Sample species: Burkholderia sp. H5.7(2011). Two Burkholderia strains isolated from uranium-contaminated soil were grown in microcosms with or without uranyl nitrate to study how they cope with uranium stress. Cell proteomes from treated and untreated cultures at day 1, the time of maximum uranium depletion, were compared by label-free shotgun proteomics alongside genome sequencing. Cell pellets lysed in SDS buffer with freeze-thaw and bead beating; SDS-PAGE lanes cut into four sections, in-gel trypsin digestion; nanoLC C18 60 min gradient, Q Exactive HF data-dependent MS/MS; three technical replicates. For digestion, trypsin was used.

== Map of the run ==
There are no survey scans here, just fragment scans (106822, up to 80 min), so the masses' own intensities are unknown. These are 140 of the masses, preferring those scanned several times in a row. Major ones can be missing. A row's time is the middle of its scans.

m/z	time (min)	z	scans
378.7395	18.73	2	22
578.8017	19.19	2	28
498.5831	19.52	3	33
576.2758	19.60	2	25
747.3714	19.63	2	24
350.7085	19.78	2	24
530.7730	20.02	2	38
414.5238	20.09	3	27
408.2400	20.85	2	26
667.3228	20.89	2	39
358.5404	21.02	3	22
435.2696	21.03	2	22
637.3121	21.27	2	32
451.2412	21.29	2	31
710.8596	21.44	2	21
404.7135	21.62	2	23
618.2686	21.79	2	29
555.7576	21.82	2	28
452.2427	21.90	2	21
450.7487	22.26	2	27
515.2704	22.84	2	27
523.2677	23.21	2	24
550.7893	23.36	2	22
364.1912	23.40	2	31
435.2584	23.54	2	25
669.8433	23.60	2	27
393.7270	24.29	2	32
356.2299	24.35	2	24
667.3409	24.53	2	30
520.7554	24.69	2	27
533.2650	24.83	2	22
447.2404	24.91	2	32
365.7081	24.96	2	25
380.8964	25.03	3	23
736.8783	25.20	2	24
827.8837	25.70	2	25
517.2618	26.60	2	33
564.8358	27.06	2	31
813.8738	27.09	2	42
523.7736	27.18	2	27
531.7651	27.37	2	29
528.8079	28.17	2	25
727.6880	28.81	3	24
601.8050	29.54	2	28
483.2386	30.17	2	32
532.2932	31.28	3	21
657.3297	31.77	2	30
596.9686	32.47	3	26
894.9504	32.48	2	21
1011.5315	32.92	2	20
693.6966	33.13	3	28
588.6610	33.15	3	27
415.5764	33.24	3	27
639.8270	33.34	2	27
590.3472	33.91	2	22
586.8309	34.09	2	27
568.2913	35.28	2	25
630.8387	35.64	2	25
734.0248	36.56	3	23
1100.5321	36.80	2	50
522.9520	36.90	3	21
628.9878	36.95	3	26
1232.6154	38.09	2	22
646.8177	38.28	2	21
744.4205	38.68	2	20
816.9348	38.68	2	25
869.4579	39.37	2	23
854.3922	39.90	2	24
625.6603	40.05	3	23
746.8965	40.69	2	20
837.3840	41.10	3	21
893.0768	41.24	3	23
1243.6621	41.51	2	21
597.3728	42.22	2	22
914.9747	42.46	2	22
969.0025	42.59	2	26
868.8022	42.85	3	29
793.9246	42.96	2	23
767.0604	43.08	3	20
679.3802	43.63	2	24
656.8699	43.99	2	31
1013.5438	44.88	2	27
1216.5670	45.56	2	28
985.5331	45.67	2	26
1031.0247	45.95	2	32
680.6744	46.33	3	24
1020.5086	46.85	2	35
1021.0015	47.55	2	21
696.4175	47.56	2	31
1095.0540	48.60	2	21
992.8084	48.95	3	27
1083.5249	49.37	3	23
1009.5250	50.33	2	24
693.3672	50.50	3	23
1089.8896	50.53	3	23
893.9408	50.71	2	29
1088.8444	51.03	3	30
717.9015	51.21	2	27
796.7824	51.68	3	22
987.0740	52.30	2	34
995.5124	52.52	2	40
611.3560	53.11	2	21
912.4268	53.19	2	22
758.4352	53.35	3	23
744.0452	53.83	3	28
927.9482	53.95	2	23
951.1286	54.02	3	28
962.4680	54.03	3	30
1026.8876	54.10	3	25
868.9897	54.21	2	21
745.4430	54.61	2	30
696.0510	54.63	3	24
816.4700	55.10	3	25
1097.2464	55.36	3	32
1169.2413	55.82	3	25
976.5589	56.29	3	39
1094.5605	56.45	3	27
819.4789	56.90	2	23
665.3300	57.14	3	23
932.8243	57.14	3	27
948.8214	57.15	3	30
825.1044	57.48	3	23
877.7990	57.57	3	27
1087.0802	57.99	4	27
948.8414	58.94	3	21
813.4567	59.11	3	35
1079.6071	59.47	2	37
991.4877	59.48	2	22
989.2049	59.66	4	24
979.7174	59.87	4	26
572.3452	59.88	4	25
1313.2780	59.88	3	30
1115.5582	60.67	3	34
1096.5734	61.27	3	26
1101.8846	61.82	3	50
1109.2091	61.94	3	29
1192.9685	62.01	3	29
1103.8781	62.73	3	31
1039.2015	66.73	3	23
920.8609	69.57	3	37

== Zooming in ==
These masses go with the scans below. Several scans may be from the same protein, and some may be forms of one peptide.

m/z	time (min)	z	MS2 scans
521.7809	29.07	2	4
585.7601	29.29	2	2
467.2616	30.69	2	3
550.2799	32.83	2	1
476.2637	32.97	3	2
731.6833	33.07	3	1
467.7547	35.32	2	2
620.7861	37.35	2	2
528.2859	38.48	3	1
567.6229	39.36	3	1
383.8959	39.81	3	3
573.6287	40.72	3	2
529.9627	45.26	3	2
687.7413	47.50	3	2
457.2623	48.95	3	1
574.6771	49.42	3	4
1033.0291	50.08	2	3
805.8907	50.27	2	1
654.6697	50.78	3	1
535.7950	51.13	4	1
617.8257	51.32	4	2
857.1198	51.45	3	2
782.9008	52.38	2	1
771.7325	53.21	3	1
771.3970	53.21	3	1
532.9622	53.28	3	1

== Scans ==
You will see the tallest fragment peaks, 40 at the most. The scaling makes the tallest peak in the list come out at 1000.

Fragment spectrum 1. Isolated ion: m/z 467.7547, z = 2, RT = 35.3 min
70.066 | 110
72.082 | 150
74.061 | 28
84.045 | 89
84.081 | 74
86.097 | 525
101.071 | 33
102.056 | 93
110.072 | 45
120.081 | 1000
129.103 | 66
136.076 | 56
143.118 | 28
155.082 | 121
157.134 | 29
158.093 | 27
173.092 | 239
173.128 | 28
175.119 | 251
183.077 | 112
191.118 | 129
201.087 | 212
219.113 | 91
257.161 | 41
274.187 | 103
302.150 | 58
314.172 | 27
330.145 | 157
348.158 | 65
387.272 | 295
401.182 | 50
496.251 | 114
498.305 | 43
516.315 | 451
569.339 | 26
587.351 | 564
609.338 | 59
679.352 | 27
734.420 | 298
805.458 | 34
Ion assignments: Imm-V = 72.082, Imm-E-H2O = 84.045, Imm-L/I = 86.097, a1 = 102.056, Imm-F = 120.081, y1-NH3 = 158.093, a2 = 173.092, y1 = 175.119, b2-H2O = 183.077, AF-CO internal = 191.118, b2 = 201.087, AF internal = 219.113, y2-NH3 = 257.161, y2 = 274.187, AEL internal = 314.172, b3-H2O = 330.145, b3 = 348.158, y3 = 387.272, b4-H2O = 401.182, y4-H2O = 498.305, y4 = 516.315, y5-H2O = 569.339, y5 = 587.351, y6 = 734.420, y7 = 805.458
Rank 1: EAFAELVR [0.99]
Protein: TetR family transcriptional regulator (WJ35_10190, A0A119EI89, Burkholderia ubonensis)

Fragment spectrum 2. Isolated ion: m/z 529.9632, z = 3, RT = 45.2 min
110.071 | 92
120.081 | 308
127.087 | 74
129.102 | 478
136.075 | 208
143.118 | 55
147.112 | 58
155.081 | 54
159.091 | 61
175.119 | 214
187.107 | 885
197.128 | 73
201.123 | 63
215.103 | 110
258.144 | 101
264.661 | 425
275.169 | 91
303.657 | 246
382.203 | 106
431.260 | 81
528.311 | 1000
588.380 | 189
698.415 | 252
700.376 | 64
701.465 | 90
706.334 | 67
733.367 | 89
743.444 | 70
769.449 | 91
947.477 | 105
Ion assignments: Imm-F = 120.081, PG-CO internal = 127.087, y1-H2O = 129.102, y1 = 147.112, PG internal = 155.081, a2 = 187.107, VT internal = 201.123, b2 = 215.103, y2-NH3 = 258.144, y5^2 = 264.661, y2 = 275.169, PGVQ internal = 382.203, y4 = 431.260, y5 = 528.311, y7 = 698.415, b6 = 706.334, y8 = 769.449, b9 = 947.477
Rank 1: DVTDKFLAGLPGVQK [0.99]
Protein: FAD-linked oxidase (WJ96_25140, A0AAW3MJL7, Burkholderia ubonensis)

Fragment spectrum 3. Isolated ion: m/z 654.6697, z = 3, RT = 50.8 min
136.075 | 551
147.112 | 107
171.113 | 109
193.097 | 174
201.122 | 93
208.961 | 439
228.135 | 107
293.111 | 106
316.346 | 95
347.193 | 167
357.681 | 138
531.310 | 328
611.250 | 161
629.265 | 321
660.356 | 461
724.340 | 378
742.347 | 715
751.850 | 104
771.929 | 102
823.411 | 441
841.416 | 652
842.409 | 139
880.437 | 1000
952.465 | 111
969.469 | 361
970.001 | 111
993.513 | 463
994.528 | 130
Ion assignments: Imm-Y = 136.075, y1 = 147.112, LG internal = 171.113, VQ internal = 228.135, YE internal = 293.111, y3 = 347.193, y5 = 531.310, b5-H2O = 611.250, b5 = 629.265, y6 = 660.356, b6-H2O = 724.340, b6 = 742.347, b13^2 = 751.850, y7 = 823.411, b7 = 841.416, y8 = 880.437, b8-NH3 = 952.465, b8 = 969.469, y9 = 993.513
Rank 1: EAQHYLVQLGYEALAEK [0.99]
Protein: FAD-linked oxidase (WJ96_25140, A0AAW3MJL7, Burkholderia ubonensis)

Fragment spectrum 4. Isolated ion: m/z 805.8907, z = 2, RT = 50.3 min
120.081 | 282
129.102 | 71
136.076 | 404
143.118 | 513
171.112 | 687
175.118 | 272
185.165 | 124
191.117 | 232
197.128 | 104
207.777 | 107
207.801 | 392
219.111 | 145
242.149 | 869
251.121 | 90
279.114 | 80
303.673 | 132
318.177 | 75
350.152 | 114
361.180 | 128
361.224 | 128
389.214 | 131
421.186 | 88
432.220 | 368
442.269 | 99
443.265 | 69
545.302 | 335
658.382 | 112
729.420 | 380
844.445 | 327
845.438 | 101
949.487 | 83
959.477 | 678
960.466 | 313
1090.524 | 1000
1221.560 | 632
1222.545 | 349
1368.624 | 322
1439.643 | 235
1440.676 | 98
Ion assignments: -
Rank 1: unidentified
Some peaks fit a peptide that may have been co-isolated: AVAFMMDDALLAGER, 2+, precursor 805.39. Ions: b2 = 171.112, y1 = 175.118, b3 = 242.149, y4 = 432.220, y5 = 545.302, y7 = 729.420, y9 = 959.477, y10 = 1090.524, y11 = 1221.560, y12 = 1368.624

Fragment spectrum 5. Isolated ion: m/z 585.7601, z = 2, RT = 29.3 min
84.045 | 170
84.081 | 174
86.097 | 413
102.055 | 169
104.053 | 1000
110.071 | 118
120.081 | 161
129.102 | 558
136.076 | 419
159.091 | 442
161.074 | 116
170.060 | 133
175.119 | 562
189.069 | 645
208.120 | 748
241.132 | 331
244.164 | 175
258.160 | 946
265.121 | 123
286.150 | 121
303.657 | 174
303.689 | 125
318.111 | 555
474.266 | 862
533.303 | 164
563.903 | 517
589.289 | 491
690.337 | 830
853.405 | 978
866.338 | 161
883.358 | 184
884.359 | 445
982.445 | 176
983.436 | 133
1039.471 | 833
Ion assignments: Imm-E-H2O = 84.045, Imm-L/I = 86.097, Imm-E = 102.055, Imm-M = 104.053, Imm-Y = 136.076, a2 = 161.074, y1 = 175.119, b2 = 189.069, y2-H2O = 286.150, b3 = 318.111, y4 = 474.266, y5 = 589.289, y6 = 690.337, y7 = 853.405, y8 = 982.445, y9 = 1039.471
Rank 1: MGEYTDGIER [0.99]
Protein: FAD-linked oxidase (WJ96_25140, A0AAW3MJL7, Burkholderia ubonensis)

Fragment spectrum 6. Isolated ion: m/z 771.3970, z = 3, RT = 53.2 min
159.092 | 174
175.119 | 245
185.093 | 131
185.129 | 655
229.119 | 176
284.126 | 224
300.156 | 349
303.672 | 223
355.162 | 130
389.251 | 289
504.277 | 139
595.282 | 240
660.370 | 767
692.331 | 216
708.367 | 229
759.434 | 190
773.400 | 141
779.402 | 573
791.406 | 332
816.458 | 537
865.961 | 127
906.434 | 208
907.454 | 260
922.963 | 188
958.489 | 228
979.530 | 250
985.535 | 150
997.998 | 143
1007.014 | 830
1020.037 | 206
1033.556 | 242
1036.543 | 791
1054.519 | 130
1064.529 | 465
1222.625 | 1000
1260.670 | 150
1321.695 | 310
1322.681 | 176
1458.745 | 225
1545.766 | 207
Ion assignments: Imm-W = 159.092, y1 = 175.119, b2 = 185.129, ID internal = 229.119, DPA internal = 284.126, b3 = 300.156, PADA internal = 355.162, y3 = 389.251, y4 = 504.277, y6 = 660.370, y7 = 759.434, y14^2 = 773.400, y8 = 816.458, y17^2 = 922.963, y18^2 = 958.489, y9 = 979.530, y19^2 = 1007.014, y10 = 1036.543, y20^2 = 1064.529, y11 = 1222.625, y12 = 1321.695, y13 = 1458.745
Rank 1: AIDPADALSHVWGYGVGVDLTR [0.99]
Protein: Fumarylacetoacetate hydrolase (WJ35_25145, A0A1B4LMB3, Burkholderia ubonensis)
Likely also present: AGFPPIHLAEINFQALYEQR, 3+, precursor 772.07. Ions: y4 = 595.282, y5 = 708.367, y6 = 779.402, b12 = 1260.670

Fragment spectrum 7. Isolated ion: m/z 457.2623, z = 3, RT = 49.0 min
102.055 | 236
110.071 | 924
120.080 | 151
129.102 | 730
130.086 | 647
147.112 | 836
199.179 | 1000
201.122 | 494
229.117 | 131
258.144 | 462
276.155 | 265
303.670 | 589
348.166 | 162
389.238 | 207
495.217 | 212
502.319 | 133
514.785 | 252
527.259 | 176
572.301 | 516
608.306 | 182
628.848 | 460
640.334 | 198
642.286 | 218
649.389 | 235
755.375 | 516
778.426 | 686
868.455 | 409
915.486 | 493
Ion assignments: Imm-E = 102.055, Imm-H = 110.071, Imm-F = 120.080, y1-H2O = 129.102, y1-NH3 = 130.086, y1 = 147.112, a2 = 199.179, ID-CO internal = 201.122, ID internal = 229.117, y2-H2O = 258.144, y2 = 276.155, y3 = 389.238, DIHE internal = 495.217, y4 = 502.319, y8^2 = 514.785, IHEF internal = 527.259, y9^2 = 572.301, y10^2 = 628.848, y5 = 649.389, y6 = 778.426, b7 = 868.455, y7 = 915.486
Rank 1: IIDIHEFLLEK [0.99]
Protein: FAD-linked oxidase (WJ96_25140, A0AAW3MJL7, Burkholderia ubonensis)

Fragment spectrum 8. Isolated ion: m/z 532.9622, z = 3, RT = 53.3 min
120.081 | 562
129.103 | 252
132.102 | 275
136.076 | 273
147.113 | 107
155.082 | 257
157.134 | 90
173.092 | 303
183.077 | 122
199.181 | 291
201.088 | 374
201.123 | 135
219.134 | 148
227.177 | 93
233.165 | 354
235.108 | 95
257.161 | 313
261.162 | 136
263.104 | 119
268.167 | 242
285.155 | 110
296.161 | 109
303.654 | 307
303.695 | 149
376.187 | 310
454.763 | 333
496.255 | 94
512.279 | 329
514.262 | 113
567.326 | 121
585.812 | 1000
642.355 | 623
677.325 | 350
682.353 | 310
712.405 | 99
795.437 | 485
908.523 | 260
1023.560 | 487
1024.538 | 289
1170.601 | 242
Ion assignments: Imm-F = 120.081, y1-H2O = 129.103, Imm-Y = 136.076, y1 = 147.113, a2 = 173.092, b2-H2O = 183.077, IL-CO internal = 199.181, b2 = 201.088, IL internal = 227.177, LF-CO internal = 233.165, FD-CO internal = 235.108, LF internal = 261.162, FD internal = 263.104, b3-H2O = 296.161, LFD internal = 376.187, y7^2 = 454.763, y8^2 = 512.279, y4 = 567.326, y9^2 = 585.812, y10^2 = 642.355, y5 = 682.353, y6 = 795.437, y7 = 908.523
Rank 1: EAILFDLLDRYTK [0.99]
Protein: TetR family transcriptional regulator (WJ35_10190, A0A119EI89, Burkholderia ubonensis)

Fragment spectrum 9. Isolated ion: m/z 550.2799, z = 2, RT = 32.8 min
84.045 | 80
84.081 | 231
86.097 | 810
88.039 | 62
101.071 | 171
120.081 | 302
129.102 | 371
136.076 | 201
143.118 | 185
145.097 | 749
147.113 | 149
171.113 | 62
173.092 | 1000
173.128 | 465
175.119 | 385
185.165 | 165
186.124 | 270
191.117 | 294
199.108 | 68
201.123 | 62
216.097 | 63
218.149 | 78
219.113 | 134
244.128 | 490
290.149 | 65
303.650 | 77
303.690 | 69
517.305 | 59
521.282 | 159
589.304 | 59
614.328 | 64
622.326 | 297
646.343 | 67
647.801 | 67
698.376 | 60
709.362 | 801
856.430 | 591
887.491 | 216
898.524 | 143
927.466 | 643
Ion assignments: Imm-Q-NH3 = 84.045, Imm-Q = 101.071, Imm-F = 120.081, a2 = 145.097, b2 = 173.092, y1 = 175.119, AF-CO internal = 191.117, AF internal = 219.113, b3 = 244.128, AAF internal = 290.149, y4 = 521.282, y5 = 622.326, y6 = 709.362, y7 = 856.430, y8 = 927.466
Rank 1: TAAFSTFAQR [0.99]
Protein: Cobalamin biosynthesis protein CobD (cobD, A0AA89CDY9, Burkholderia cepacia)

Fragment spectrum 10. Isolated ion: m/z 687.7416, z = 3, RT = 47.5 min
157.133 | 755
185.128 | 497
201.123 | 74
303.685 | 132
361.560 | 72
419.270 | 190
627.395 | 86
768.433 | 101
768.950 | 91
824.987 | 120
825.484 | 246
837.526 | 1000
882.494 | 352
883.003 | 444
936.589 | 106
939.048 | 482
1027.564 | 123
Ion assignments: a2 = 157.133, b2 = 185.128, y7^2 = 419.270, y5 = 627.395, y14^2 = 824.987, y7 = 837.526, y15^2 = 882.494, y15^2 13C = 883.003, y8 = 936.589, y16^2 = 939.048
Rank 1: ALLDIEDNKIVPIIRNPK [0.90]
Protein: FAD-linked oxidase (WJ96_25140, A0AAW3MJL7, Burkholderia ubonensis)

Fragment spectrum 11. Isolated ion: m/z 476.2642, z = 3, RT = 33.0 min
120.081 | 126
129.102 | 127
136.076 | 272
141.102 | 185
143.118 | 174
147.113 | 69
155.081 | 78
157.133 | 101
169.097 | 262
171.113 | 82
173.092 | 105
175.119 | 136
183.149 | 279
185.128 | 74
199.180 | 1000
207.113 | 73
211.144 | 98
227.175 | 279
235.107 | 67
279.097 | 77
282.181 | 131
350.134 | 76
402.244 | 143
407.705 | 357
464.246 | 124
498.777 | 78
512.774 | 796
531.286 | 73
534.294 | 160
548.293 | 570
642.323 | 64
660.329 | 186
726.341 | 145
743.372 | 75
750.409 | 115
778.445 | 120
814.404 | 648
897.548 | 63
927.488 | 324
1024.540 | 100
Ion assignments: -
Rank 1: no peptide assigned

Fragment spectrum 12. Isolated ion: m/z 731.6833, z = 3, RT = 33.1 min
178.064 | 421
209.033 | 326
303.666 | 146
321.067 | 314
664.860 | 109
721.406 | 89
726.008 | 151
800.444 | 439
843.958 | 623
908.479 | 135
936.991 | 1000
Ion assignments: b2 = 321.067, y12^2 = 664.860, y13^2 = 721.406, precursor-NH3^3 = 726.008, y15^2 = 800.444, y16^2 = 843.958, y17^2 = 908.479, y18^2 = 936.991
Rank 1: C[Carbamidomethyl]C[Carbamidomethyl]GESGTLAVTRPDVSTQVR [0.90]
Protein: FAD-linked oxidase (WJ96_25140, A0AAW3MJL7, Burkholderia ubonensis)

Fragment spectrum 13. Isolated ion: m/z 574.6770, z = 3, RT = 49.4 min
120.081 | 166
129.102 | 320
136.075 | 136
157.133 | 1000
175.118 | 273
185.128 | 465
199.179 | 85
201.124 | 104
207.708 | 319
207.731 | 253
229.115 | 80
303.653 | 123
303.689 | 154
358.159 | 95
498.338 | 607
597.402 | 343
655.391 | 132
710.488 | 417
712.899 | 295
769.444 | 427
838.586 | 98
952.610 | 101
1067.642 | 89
Relative to scan 10, this peptide measures about 339.19 Da lighter. The peaks in common include scan 10's b2. Shifted by that mass, divided by the ion's charge: that scan's y7 to 498.338 (y4 here), y8 to 597.402 (y5 here), y14^2 to 655.391 (y11^2 here), y15^2 to 712.899 (y12^2 here), y16^2 to 769.444 (y13^2 here).
Ion assignments: a2 = 157.133, y1 = 175.118, b2 = 185.128, LD-CO internal = 201.124, LD internal = 229.115, DIE internal = 358.159, y4 = 498.338, y5 = 597.402, y11^2 = 655.391, y6 = 710.488, y12^2 = 712.899, y13^2 = 769.444, y7 = 838.586, y8 = 952.610, y9 = 1067.642
Rank 1: ALLDIEDNKIVPIIR [0.99]
Protein: FAD-linked oxidase (WJ96_25140, A0AAW3MJL7, Burkholderia ubonensis)

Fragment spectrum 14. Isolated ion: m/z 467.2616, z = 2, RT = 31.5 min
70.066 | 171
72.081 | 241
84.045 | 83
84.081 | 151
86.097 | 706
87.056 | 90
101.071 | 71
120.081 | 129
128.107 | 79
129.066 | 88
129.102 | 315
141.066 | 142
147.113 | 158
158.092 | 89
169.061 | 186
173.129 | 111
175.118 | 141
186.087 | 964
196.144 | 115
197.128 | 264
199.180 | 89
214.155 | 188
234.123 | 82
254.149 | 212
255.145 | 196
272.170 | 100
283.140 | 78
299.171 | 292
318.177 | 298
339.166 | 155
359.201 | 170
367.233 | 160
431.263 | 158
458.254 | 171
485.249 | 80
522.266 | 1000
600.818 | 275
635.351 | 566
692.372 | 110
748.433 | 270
Ion assignments: Imm-P = 70.066, Imm-L/I = 86.097, Imm-N = 87.056, a2 = 158.092, b2-NH3 = 169.061, y1 = 175.118, b2 = 186.087, y2-NH3 = 255.145, y2 = 272.170, b3 = 299.171, y5^2 = 318.177, y3 = 359.201, precursor-H2O^2 = 458.254, y4 = 522.266, y5 = 635.351, y6 = 748.433
Rank 1: ANLLYSPR [0.99]
Protein: FAD-linked oxidase (WJ96_25140, A0AAW3MJL7, Burkholderia ubonensis)

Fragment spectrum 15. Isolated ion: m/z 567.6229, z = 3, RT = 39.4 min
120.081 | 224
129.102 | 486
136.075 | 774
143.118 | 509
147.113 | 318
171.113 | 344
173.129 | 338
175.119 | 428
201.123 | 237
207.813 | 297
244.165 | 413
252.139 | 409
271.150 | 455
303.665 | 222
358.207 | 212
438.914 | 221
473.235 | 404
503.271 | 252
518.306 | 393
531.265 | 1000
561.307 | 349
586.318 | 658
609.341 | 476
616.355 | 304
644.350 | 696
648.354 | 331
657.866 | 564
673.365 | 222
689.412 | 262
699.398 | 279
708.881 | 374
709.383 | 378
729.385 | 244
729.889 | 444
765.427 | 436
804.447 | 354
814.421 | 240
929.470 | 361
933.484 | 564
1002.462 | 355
Ion assignments: y1-H2O = 129.102, Imm-Y = 136.075, y1 = 147.113, y2 = 244.165, b2 = 271.150, y3 = 358.207, y4 = 473.235, a4 = 503.271, b4 = 531.265, y5 = 586.318, a5 = 616.355, b5 = 644.350, y6 = 699.398, y7 = 814.421, b8 = 1002.462
Rank 1: RNPYLQDDLLDNPK [0.99]
Protein: FAD-linked oxidase (WJ96_25140, A0AAW3MJL7, Burkholderia ubonensis)

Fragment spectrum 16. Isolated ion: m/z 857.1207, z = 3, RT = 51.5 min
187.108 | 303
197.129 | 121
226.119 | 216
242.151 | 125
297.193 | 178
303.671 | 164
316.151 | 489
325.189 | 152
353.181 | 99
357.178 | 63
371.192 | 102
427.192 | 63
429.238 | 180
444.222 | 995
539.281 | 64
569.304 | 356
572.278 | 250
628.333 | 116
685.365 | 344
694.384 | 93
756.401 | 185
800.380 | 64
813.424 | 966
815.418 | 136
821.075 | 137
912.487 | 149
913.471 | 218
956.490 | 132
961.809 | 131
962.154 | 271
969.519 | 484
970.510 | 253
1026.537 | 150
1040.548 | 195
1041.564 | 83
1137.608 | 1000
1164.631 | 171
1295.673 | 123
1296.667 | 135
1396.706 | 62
Ion assignments: b2 = 187.108, QP internal = 226.119, LQ internal = 242.151, b3 = 316.151, PAGV internal = 325.189, AGDL internal = 357.178, y4-NH3 = 427.192, b4 = 429.238, y4 = 444.222, y12^2 = 569.304, y5 = 572.278, y6 = 685.365, y7 = 756.401, y8 = 813.424, y9 = 912.487, y10 = 969.519, y11 = 1040.548, y12 = 1137.608, y14 = 1295.673, y14 13C = 1296.667, y15 = 1396.706
Rank 1: SVELKAGDLIFTGTPAGVGALQPGDR [0.90]
Protein: Fumarylacetoacetate hydrolase (WJ35_25145, A0A1B4LMB3, Burkholderia ubonensis)

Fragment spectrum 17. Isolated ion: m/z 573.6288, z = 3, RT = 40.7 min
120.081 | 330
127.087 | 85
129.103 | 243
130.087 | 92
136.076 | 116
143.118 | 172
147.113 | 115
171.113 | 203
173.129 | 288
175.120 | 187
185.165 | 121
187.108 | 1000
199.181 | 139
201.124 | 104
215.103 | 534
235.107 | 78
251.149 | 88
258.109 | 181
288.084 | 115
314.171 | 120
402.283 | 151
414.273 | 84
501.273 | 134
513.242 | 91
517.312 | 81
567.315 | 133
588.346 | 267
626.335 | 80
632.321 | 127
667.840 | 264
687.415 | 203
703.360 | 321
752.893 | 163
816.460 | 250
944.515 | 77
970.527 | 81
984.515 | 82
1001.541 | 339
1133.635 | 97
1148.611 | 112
Ion assignments: -
Rank 1: no reliable match

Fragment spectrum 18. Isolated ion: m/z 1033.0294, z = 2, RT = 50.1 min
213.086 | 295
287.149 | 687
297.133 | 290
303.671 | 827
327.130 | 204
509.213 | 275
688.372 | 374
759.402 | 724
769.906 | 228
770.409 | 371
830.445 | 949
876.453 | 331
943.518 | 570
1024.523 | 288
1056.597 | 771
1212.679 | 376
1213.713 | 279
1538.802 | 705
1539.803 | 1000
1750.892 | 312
Ion assignments: PD internal = 213.086, a2 = 287.149, b2-H2O = 297.133, b4-H2O = 509.213, y8 = 688.372, y9 = 759.402, y17^2 = 769.906, y17^2 13C = 770.409, y10 = 830.445, y11 = 943.518, precursor-NH3^2 = 1024.523, y12 = 1056.597, y14 = 1212.679, y17 = 1538.802, y17 13C = 1539.803, y19 = 1750.892
Rank 1: QWPDPNDGVLLAAGSGALGAR [0.90]
Protein: Cobalamin biosynthesis protein CobD (cobD, A0AA89CDY9, Burkholderia cepacia)

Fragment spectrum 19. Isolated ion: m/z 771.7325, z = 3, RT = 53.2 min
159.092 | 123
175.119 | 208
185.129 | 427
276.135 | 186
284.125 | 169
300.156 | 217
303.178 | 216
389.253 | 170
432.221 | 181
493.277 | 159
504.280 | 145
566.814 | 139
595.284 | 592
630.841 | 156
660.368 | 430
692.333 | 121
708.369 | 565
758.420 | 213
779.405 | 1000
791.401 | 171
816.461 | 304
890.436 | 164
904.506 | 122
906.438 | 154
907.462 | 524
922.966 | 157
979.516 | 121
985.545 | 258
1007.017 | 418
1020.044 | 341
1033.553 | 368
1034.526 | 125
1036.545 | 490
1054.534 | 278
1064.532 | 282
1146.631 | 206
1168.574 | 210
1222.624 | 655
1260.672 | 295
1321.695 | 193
Ion assignments: Imm-W = 159.092, y1 = 175.119, b2 = 185.129, DPA internal = 284.125, b3 = 300.156, y3 = 389.253, y4 = 504.280, y6 = 660.368, y8 = 816.461, y17^2 = 922.966, y9 = 979.516, y19^2 = 1007.017, y10 = 1036.545, y20^2 = 1064.532, y11 = 1222.624, y12 = 1321.695
Rank 1: AIDPADALSHVWGYGVGVDLTR isolated at M+1 [0.99]
Protein: Fumarylacetoacetate hydrolase (WJ35_25145, A0A1B4LMB3, Burkholderia ubonensis)

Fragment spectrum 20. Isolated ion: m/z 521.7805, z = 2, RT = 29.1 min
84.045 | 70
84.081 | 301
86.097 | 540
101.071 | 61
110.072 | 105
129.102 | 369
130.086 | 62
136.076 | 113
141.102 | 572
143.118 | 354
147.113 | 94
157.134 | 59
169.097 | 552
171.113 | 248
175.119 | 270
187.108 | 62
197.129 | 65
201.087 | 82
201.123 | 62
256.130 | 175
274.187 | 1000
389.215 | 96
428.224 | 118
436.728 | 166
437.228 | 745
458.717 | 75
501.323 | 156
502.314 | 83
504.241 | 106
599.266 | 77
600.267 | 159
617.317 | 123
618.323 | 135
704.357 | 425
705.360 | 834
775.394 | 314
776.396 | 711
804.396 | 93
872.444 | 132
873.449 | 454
Ion assignments: Imm-L/I = 86.097, a2 = 143.118, b2 = 171.113, y1 = 175.119, PAS internal = 256.130, y2 = 274.187, y3 = 389.215, y8^2 = 436.728, y4 = 504.241, PASLDD internal = 599.266, y6 = 704.357, y7 = 775.394, y8 = 872.444
Rank 1: VAPASLDDVR [0.99]
Protein: Deoxyguanosinetriphosphate triphosphohydrolase-like protein (dgt, A0AA88ZB54, Burkholderia cepacia)

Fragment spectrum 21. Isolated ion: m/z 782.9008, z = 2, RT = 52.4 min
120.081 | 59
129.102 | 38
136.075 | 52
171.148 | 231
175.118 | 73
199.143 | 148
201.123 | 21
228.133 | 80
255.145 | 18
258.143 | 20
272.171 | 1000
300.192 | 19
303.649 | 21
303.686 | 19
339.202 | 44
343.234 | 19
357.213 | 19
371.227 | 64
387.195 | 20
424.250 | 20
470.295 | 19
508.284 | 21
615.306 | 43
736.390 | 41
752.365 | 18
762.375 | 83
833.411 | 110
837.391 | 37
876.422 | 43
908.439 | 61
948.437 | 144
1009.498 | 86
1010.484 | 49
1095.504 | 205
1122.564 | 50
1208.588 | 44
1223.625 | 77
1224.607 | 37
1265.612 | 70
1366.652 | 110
Ion assignments: Imm-F = 120.081, a2 = 171.148, y1 = 175.118, b2 = 199.143, VT internal = 201.123, y2-NH3 = 255.145, VTG internal = 258.143, y2 = 272.171, b3 = 300.192, b4-H2O = 339.202, b4 = 357.213, VTGL internal = 371.227, y3 = 387.195, b5 = 470.295, y5 = 615.306, y6 = 762.375, y7 = 833.411, y8 = 948.437, y9 = 1095.504, y10 = 1208.588, y11 = 1265.612, y12 = 1366.652
Rank 1: VVTGLFDAFIDDPR [0.99]
Protein: Deoxyguanosinetriphosphate triphosphohydrolase-like protein (dgt, A0AA88ZB54, Burkholderia cepacia)

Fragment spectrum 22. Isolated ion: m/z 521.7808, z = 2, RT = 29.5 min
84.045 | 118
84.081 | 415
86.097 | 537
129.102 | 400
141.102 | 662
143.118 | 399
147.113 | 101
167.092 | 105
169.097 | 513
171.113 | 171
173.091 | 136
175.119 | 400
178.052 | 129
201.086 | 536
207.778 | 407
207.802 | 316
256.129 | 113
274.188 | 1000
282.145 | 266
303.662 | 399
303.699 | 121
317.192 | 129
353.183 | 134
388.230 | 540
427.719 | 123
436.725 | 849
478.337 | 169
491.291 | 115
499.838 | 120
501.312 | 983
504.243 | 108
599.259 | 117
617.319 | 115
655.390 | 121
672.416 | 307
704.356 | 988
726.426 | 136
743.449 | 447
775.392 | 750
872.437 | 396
The same precursor as scan 20 and at about the same time. The peaks in common include that scan's b2, y1, y2, y4, y6, y7, y8 and y8^2.
Ion assignments: Imm-L/I = 86.097, AP-CO internal = 141.102, a2 = 143.118, AP internal = 169.097, b2 = 171.113, y1 = 175.119, PAS internal = 256.129, y2 = 274.188, y8-H2O^2 = 427.719, y8^2 = 436.725, y4 = 504.243, y5 = 617.319, y6 = 704.356, y7 = 775.392, y8 = 872.437
Rank 1: VAPASLDDVR [0.99]
Protein: Deoxyguanosinetriphosphate triphosphohydrolase-like protein (dgt, A0AA88ZB54, Burkholderia cepacia)

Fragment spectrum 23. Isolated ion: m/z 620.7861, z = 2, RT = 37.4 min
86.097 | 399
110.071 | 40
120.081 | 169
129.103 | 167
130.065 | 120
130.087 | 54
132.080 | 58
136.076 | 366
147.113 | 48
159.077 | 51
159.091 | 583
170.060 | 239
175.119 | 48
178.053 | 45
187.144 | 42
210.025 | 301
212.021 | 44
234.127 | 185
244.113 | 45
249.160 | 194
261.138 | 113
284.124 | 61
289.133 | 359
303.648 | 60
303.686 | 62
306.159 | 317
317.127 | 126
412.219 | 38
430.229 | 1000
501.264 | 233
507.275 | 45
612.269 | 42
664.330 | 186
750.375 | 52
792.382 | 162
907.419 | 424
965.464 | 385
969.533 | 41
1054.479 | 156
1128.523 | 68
Ion assignments: Imm-F = 120.081, y1-H2O = 129.103, y1-NH3 = 130.087, Imm-Y = 136.076, y1 = 147.113, Imm-W = 159.091, PGE internal = 284.124, a2 = 306.159, y4-H2O = 412.219, y4 = 430.229, y5 = 501.264, precursor-NH3^2 = 612.269, y6 = 664.330, y8 = 792.382, y9 = 907.419, y10 = 1054.479
Rank 1: WFDGAYAPGEK [0.99]
Protein: FAD-linked oxidase (WJ96_25140, A0AAW3MJL7, Burkholderia ubonensis)

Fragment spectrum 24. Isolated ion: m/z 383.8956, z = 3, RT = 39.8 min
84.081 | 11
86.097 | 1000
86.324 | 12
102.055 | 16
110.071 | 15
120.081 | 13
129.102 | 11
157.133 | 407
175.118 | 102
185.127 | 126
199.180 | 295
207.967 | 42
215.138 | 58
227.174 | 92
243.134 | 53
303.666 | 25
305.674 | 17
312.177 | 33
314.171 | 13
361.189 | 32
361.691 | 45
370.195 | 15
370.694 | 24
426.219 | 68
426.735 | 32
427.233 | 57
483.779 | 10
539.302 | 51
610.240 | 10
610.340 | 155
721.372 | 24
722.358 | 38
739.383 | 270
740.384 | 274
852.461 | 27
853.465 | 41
Ion assignments: Imm-L/I = 86.097, Imm-E = 102.055, Imm-H = 110.071, a2 = 157.133, y1 = 175.118, b2 = 185.127, LL-CO internal = 199.180, IE-CO internal = 215.138, LL internal = 227.174, IE internal = 243.134, y5^2 = 305.674, y2 = 312.177, IEA internal = 314.171, y6-H2O^2 = 361.189, y6^2 = 370.195, y3 = 426.219, y7^2 = 426.735, y4 = 539.302, y5 = 610.340, y6-H2O = 721.372, y6-NH3 = 722.358, y6 = 739.383, y7 = 852.461
Rank 1: ALLIEALNHR [0.99]
Protein: FAD-linked oxidase (WJ96_25140, A0AAW3MJL7, Burkholderia ubonensis)

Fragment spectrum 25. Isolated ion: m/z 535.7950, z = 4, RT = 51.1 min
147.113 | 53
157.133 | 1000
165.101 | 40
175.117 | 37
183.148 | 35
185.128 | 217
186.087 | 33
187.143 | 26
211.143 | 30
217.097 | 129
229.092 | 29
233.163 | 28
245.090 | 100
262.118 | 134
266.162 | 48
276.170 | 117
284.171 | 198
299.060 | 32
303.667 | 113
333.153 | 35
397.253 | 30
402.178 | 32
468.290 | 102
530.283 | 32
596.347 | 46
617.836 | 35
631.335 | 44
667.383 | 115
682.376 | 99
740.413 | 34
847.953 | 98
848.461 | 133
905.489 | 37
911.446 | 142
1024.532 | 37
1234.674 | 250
Ion assignments: y1 = 147.113, a2 = 157.133, PI-CO internal = 183.148, b2 = 185.128, GGA internal = 186.087, PI internal = 211.143, NGG internal = 229.092, FN internal = 262.118, y2-H2O = 266.162, FK internal = 276.170, y2 = 284.171, GGAF internal = 333.153, y3 = 397.253, y4 = 468.290, y5 = 596.347, y11^2 = 617.836, y6 = 667.383, y16^2 = 847.953, y16^2 13C = 848.461, y8 = 911.446, y9 = 1024.532, y11 = 1234.674
Rank 1: AIFNGGAFKPILDEAQAIHK [0.99]
Protein: FAD-linked oxidase (WJ96_25140, A0AAW3MJL7, Burkholderia ubonensis)

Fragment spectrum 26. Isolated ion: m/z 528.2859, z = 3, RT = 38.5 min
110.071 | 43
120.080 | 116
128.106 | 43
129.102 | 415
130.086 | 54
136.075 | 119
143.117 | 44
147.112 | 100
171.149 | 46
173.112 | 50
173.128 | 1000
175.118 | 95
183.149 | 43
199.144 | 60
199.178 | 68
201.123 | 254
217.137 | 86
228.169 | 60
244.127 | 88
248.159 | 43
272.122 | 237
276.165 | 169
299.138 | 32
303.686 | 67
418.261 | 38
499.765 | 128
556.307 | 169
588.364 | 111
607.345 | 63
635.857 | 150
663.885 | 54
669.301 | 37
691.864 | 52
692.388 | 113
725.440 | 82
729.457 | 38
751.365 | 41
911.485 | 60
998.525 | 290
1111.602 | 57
Ion assignments: Imm-H = 110.071, y1-H2O = 129.102, y1-NH3 = 130.086, y1 = 147.112, a2 = 173.128, b2 = 201.123, y2 = 248.159, DGV internal = 272.122, y4 = 418.261, y10^2 = 499.765, y11^2 = 556.307, y6 = 588.364, y14^2 = 691.864, y9 = 911.485, y10 = 998.525, y11 = 1111.602
Rank 1: SLDGVISGEHGIGITK [0.99]
Protein: FAD-linked oxidase (WJ96_25140, A0AAW3MJL7, Burkholderia ubonensis)

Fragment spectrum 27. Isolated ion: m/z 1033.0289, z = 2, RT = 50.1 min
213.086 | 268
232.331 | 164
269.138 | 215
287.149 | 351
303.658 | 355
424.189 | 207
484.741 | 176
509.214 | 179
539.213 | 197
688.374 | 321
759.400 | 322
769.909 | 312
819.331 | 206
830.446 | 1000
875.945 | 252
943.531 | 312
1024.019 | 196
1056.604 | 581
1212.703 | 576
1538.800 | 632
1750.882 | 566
Same precursor as scan 18 and at about the same time. Shared peaks include scan 18's y9, y10, y11, y12, y14, y17, y17^2 and y19.
Ion assignments: PD internal = 213.086, a2 = 287.149, b4-H2O = 509.214, y8 = 688.374, y9 = 759.400, y17^2 = 769.909, y10 = 830.446, y19^2 = 875.945, y11 = 943.531, precursor-H2O^2 = 1024.019, y12 = 1056.604, y14 = 1212.703, y17 = 1538.800, y19 = 1750.882
Rank 1: QWPDPNDGVLLAAGSGALGAR [0.90]
Protein: Cobalamin biosynthesis protein CobD (cobD, A0AA89CDY9, Burkholderia cepacia)

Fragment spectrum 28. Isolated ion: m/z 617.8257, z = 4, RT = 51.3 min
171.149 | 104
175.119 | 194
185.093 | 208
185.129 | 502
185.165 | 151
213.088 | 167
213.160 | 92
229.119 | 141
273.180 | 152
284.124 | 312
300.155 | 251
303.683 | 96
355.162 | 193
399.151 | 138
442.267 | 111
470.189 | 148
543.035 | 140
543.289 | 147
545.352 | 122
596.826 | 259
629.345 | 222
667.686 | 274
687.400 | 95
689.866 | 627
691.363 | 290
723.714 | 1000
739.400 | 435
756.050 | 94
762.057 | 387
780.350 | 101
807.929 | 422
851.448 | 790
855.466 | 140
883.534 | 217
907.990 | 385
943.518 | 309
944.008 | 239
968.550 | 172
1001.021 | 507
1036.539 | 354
Relative to scan 6, this peptide measures about 156.10 Da heavier. The peaks in common include scan 6's b2, b3 and y1. Moved by the same mass, divided by the ion's charge: scan 6's y3 to 545.352 (y4 here), y14^2 to 851.448 (y15^2 here), y17^2 to 1001.021 (y18^2 here), y18^2 to 1036.539 (y19^2 here).
Ion assignments: y1 = 175.119, DP-CO internal = 185.093, b2 = 185.129, DP internal = 213.088, ID internal = 229.119, y4^2 = 273.180, DPA internal = 284.124, b3 = 300.155, PADA internal = 355.162, DPAD internal = 399.151, y20^4 = 543.035, y20^4 13C = 543.289, y4 = 545.352, y11^2 = 596.826, y17^3 = 629.345, y18^3 = 667.686, y12^2 = 689.866, y19^3 = 691.363, y20^3 = 723.714, y13^2 = 739.400, y21^3 = 762.057, y14^2 = 807.929, y15^2 = 851.448, y16^2 = 907.990, y18^2 = 1001.021, y19^2 = 1036.539
Rank 1: AIDPADALSHVWGYGVGVDLTRR [0.99]
Protein: Fumarylacetoacetate hydrolase (WJ35_25145, A0A1B4LMB3, Burkholderia ubonensis)

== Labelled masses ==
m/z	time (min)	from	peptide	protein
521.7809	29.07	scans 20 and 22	VAPASLDDVR	dgt
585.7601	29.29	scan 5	MGEYTDGIER	FAD-linked oxidase (A0AAW3MJL7)
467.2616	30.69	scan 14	ANLLYSPR	FAD-linked oxidase (A0AAW3MJL7)
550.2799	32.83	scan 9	TAAFSTFAQR	cobD
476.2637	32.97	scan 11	unassigned	-
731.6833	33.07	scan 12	C[Carbamidomethyl]C[Carbamidomethyl]GESGTLAVTRPDVSTQVR	FAD-linked oxidase (A0AAW3MJL7)
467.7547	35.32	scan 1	EAFAELVR	TetR family transcriptional regulator (A0A119EI89)
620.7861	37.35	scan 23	WFDGAYAPGEK	FAD-linked oxidase (A0AAW3MJL7)
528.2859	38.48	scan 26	SLDGVISGEHGIGITK	FAD-linked oxidase (A0AAW3MJL7)
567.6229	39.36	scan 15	RNPYLQDDLLDNPK	FAD-linked oxidase (A0AAW3MJL7)
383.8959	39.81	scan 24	ALLIEALNHR	FAD-linked oxidase (A0AAW3MJL7)
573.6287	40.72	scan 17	unassigned	-
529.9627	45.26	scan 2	DVTDKFLAGLPGVQK	FAD-linked oxidase (A0AAW3MJL7)
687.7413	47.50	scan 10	ALLDIEDNKIVPIIRNPK	FAD-linked oxidase (A0AAW3MJL7)
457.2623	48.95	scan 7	IIDIHEFLLEK	FAD-linked oxidase (A0AAW3MJL7)
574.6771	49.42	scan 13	ALLDIEDNKIVPIIR	FAD-linked oxidase (A0AAW3MJL7)
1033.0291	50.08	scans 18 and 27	QWPDPNDGVLLAAGSGALGAR	cobD
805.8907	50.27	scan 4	unassigned	-
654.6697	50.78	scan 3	EAQHYLVQLGYEALAEK	FAD-linked oxidase (A0AAW3MJL7)
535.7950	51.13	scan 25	AIFNGGAFKPILDEAQAIHK	FAD-linked oxidase (A0AAW3MJL7)
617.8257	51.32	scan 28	AIDPADALSHVWGYGVGVDLTRR	Fumarylacetoacetate hydrolase (A0A1B4LMB3)
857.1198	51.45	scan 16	SVELKAGDLIFTGTPAGVGALQPGDR	Fumarylacetoacetate hydrolase (A0A1B4LMB3)
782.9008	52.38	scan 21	VVTGLFDAFIDDPR	dgt
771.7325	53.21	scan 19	AIDPADALSHVWGYGVGVDLTR isolated at M+1	Fumarylacetoacetate hydrolase (A0A1B4LMB3)
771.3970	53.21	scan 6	AIDPADALSHVWGYGVGVDLTR	Fumarylacetoacetate hydrolase (A0A1B4LMB3)
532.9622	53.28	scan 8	EAILFDLLDRYTK	TetR family transcriptional regulator (A0A119EI89)

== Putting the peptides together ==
- Scans 1 and 8: 2 peptides of TetR family transcriptional regulator (WJ35_10190, A0A119EI89, Burkholderia ubonensis). These scans cover residues 56-68 and 90-97 of its 201 residues.
- Scans 2, 3, 5, 7, 10, 12, 13, 14, 15, 23, 24, 25 and 26: 13 peptides of FAD-linked oxidase (WJ96_25140, A0AAW3MJL7, Burkholderia ubonensis). These scans cover residues 80-93, 96-105, 364-374, 396-410, 569-578, 652-668, 704-723, 773-788, 874-881, 1038-1055, 1167-1177 and 1227-1246 of its 1339 residues.
- Scans 6, 16, 19 and 28: 3 peptides of Fumarylacetoacetate hydrolase (WJ35_25145, A0A1B4LMB3, Burkholderia ubonensis). These scans cover residues 93-115 and 188-213 of its 232 residues.
- Scans 9, 18 and 27: 2 peptides of Cobalamin biosynthesis protein CobD (cobD, A0AA89CDY9, Burkholderia cepacia). These scans cover residues 186-195 and 231-251 of its 312 residues.
- Scans 20, 21 and 22: 2 peptides of Deoxyguanosinetriphosphate triphosphohydrolase-like protein (dgt, A0AA88ZB54, Burkholderia cepacia). These scans cover residues 294-303 and 346-359 of its 402 residues.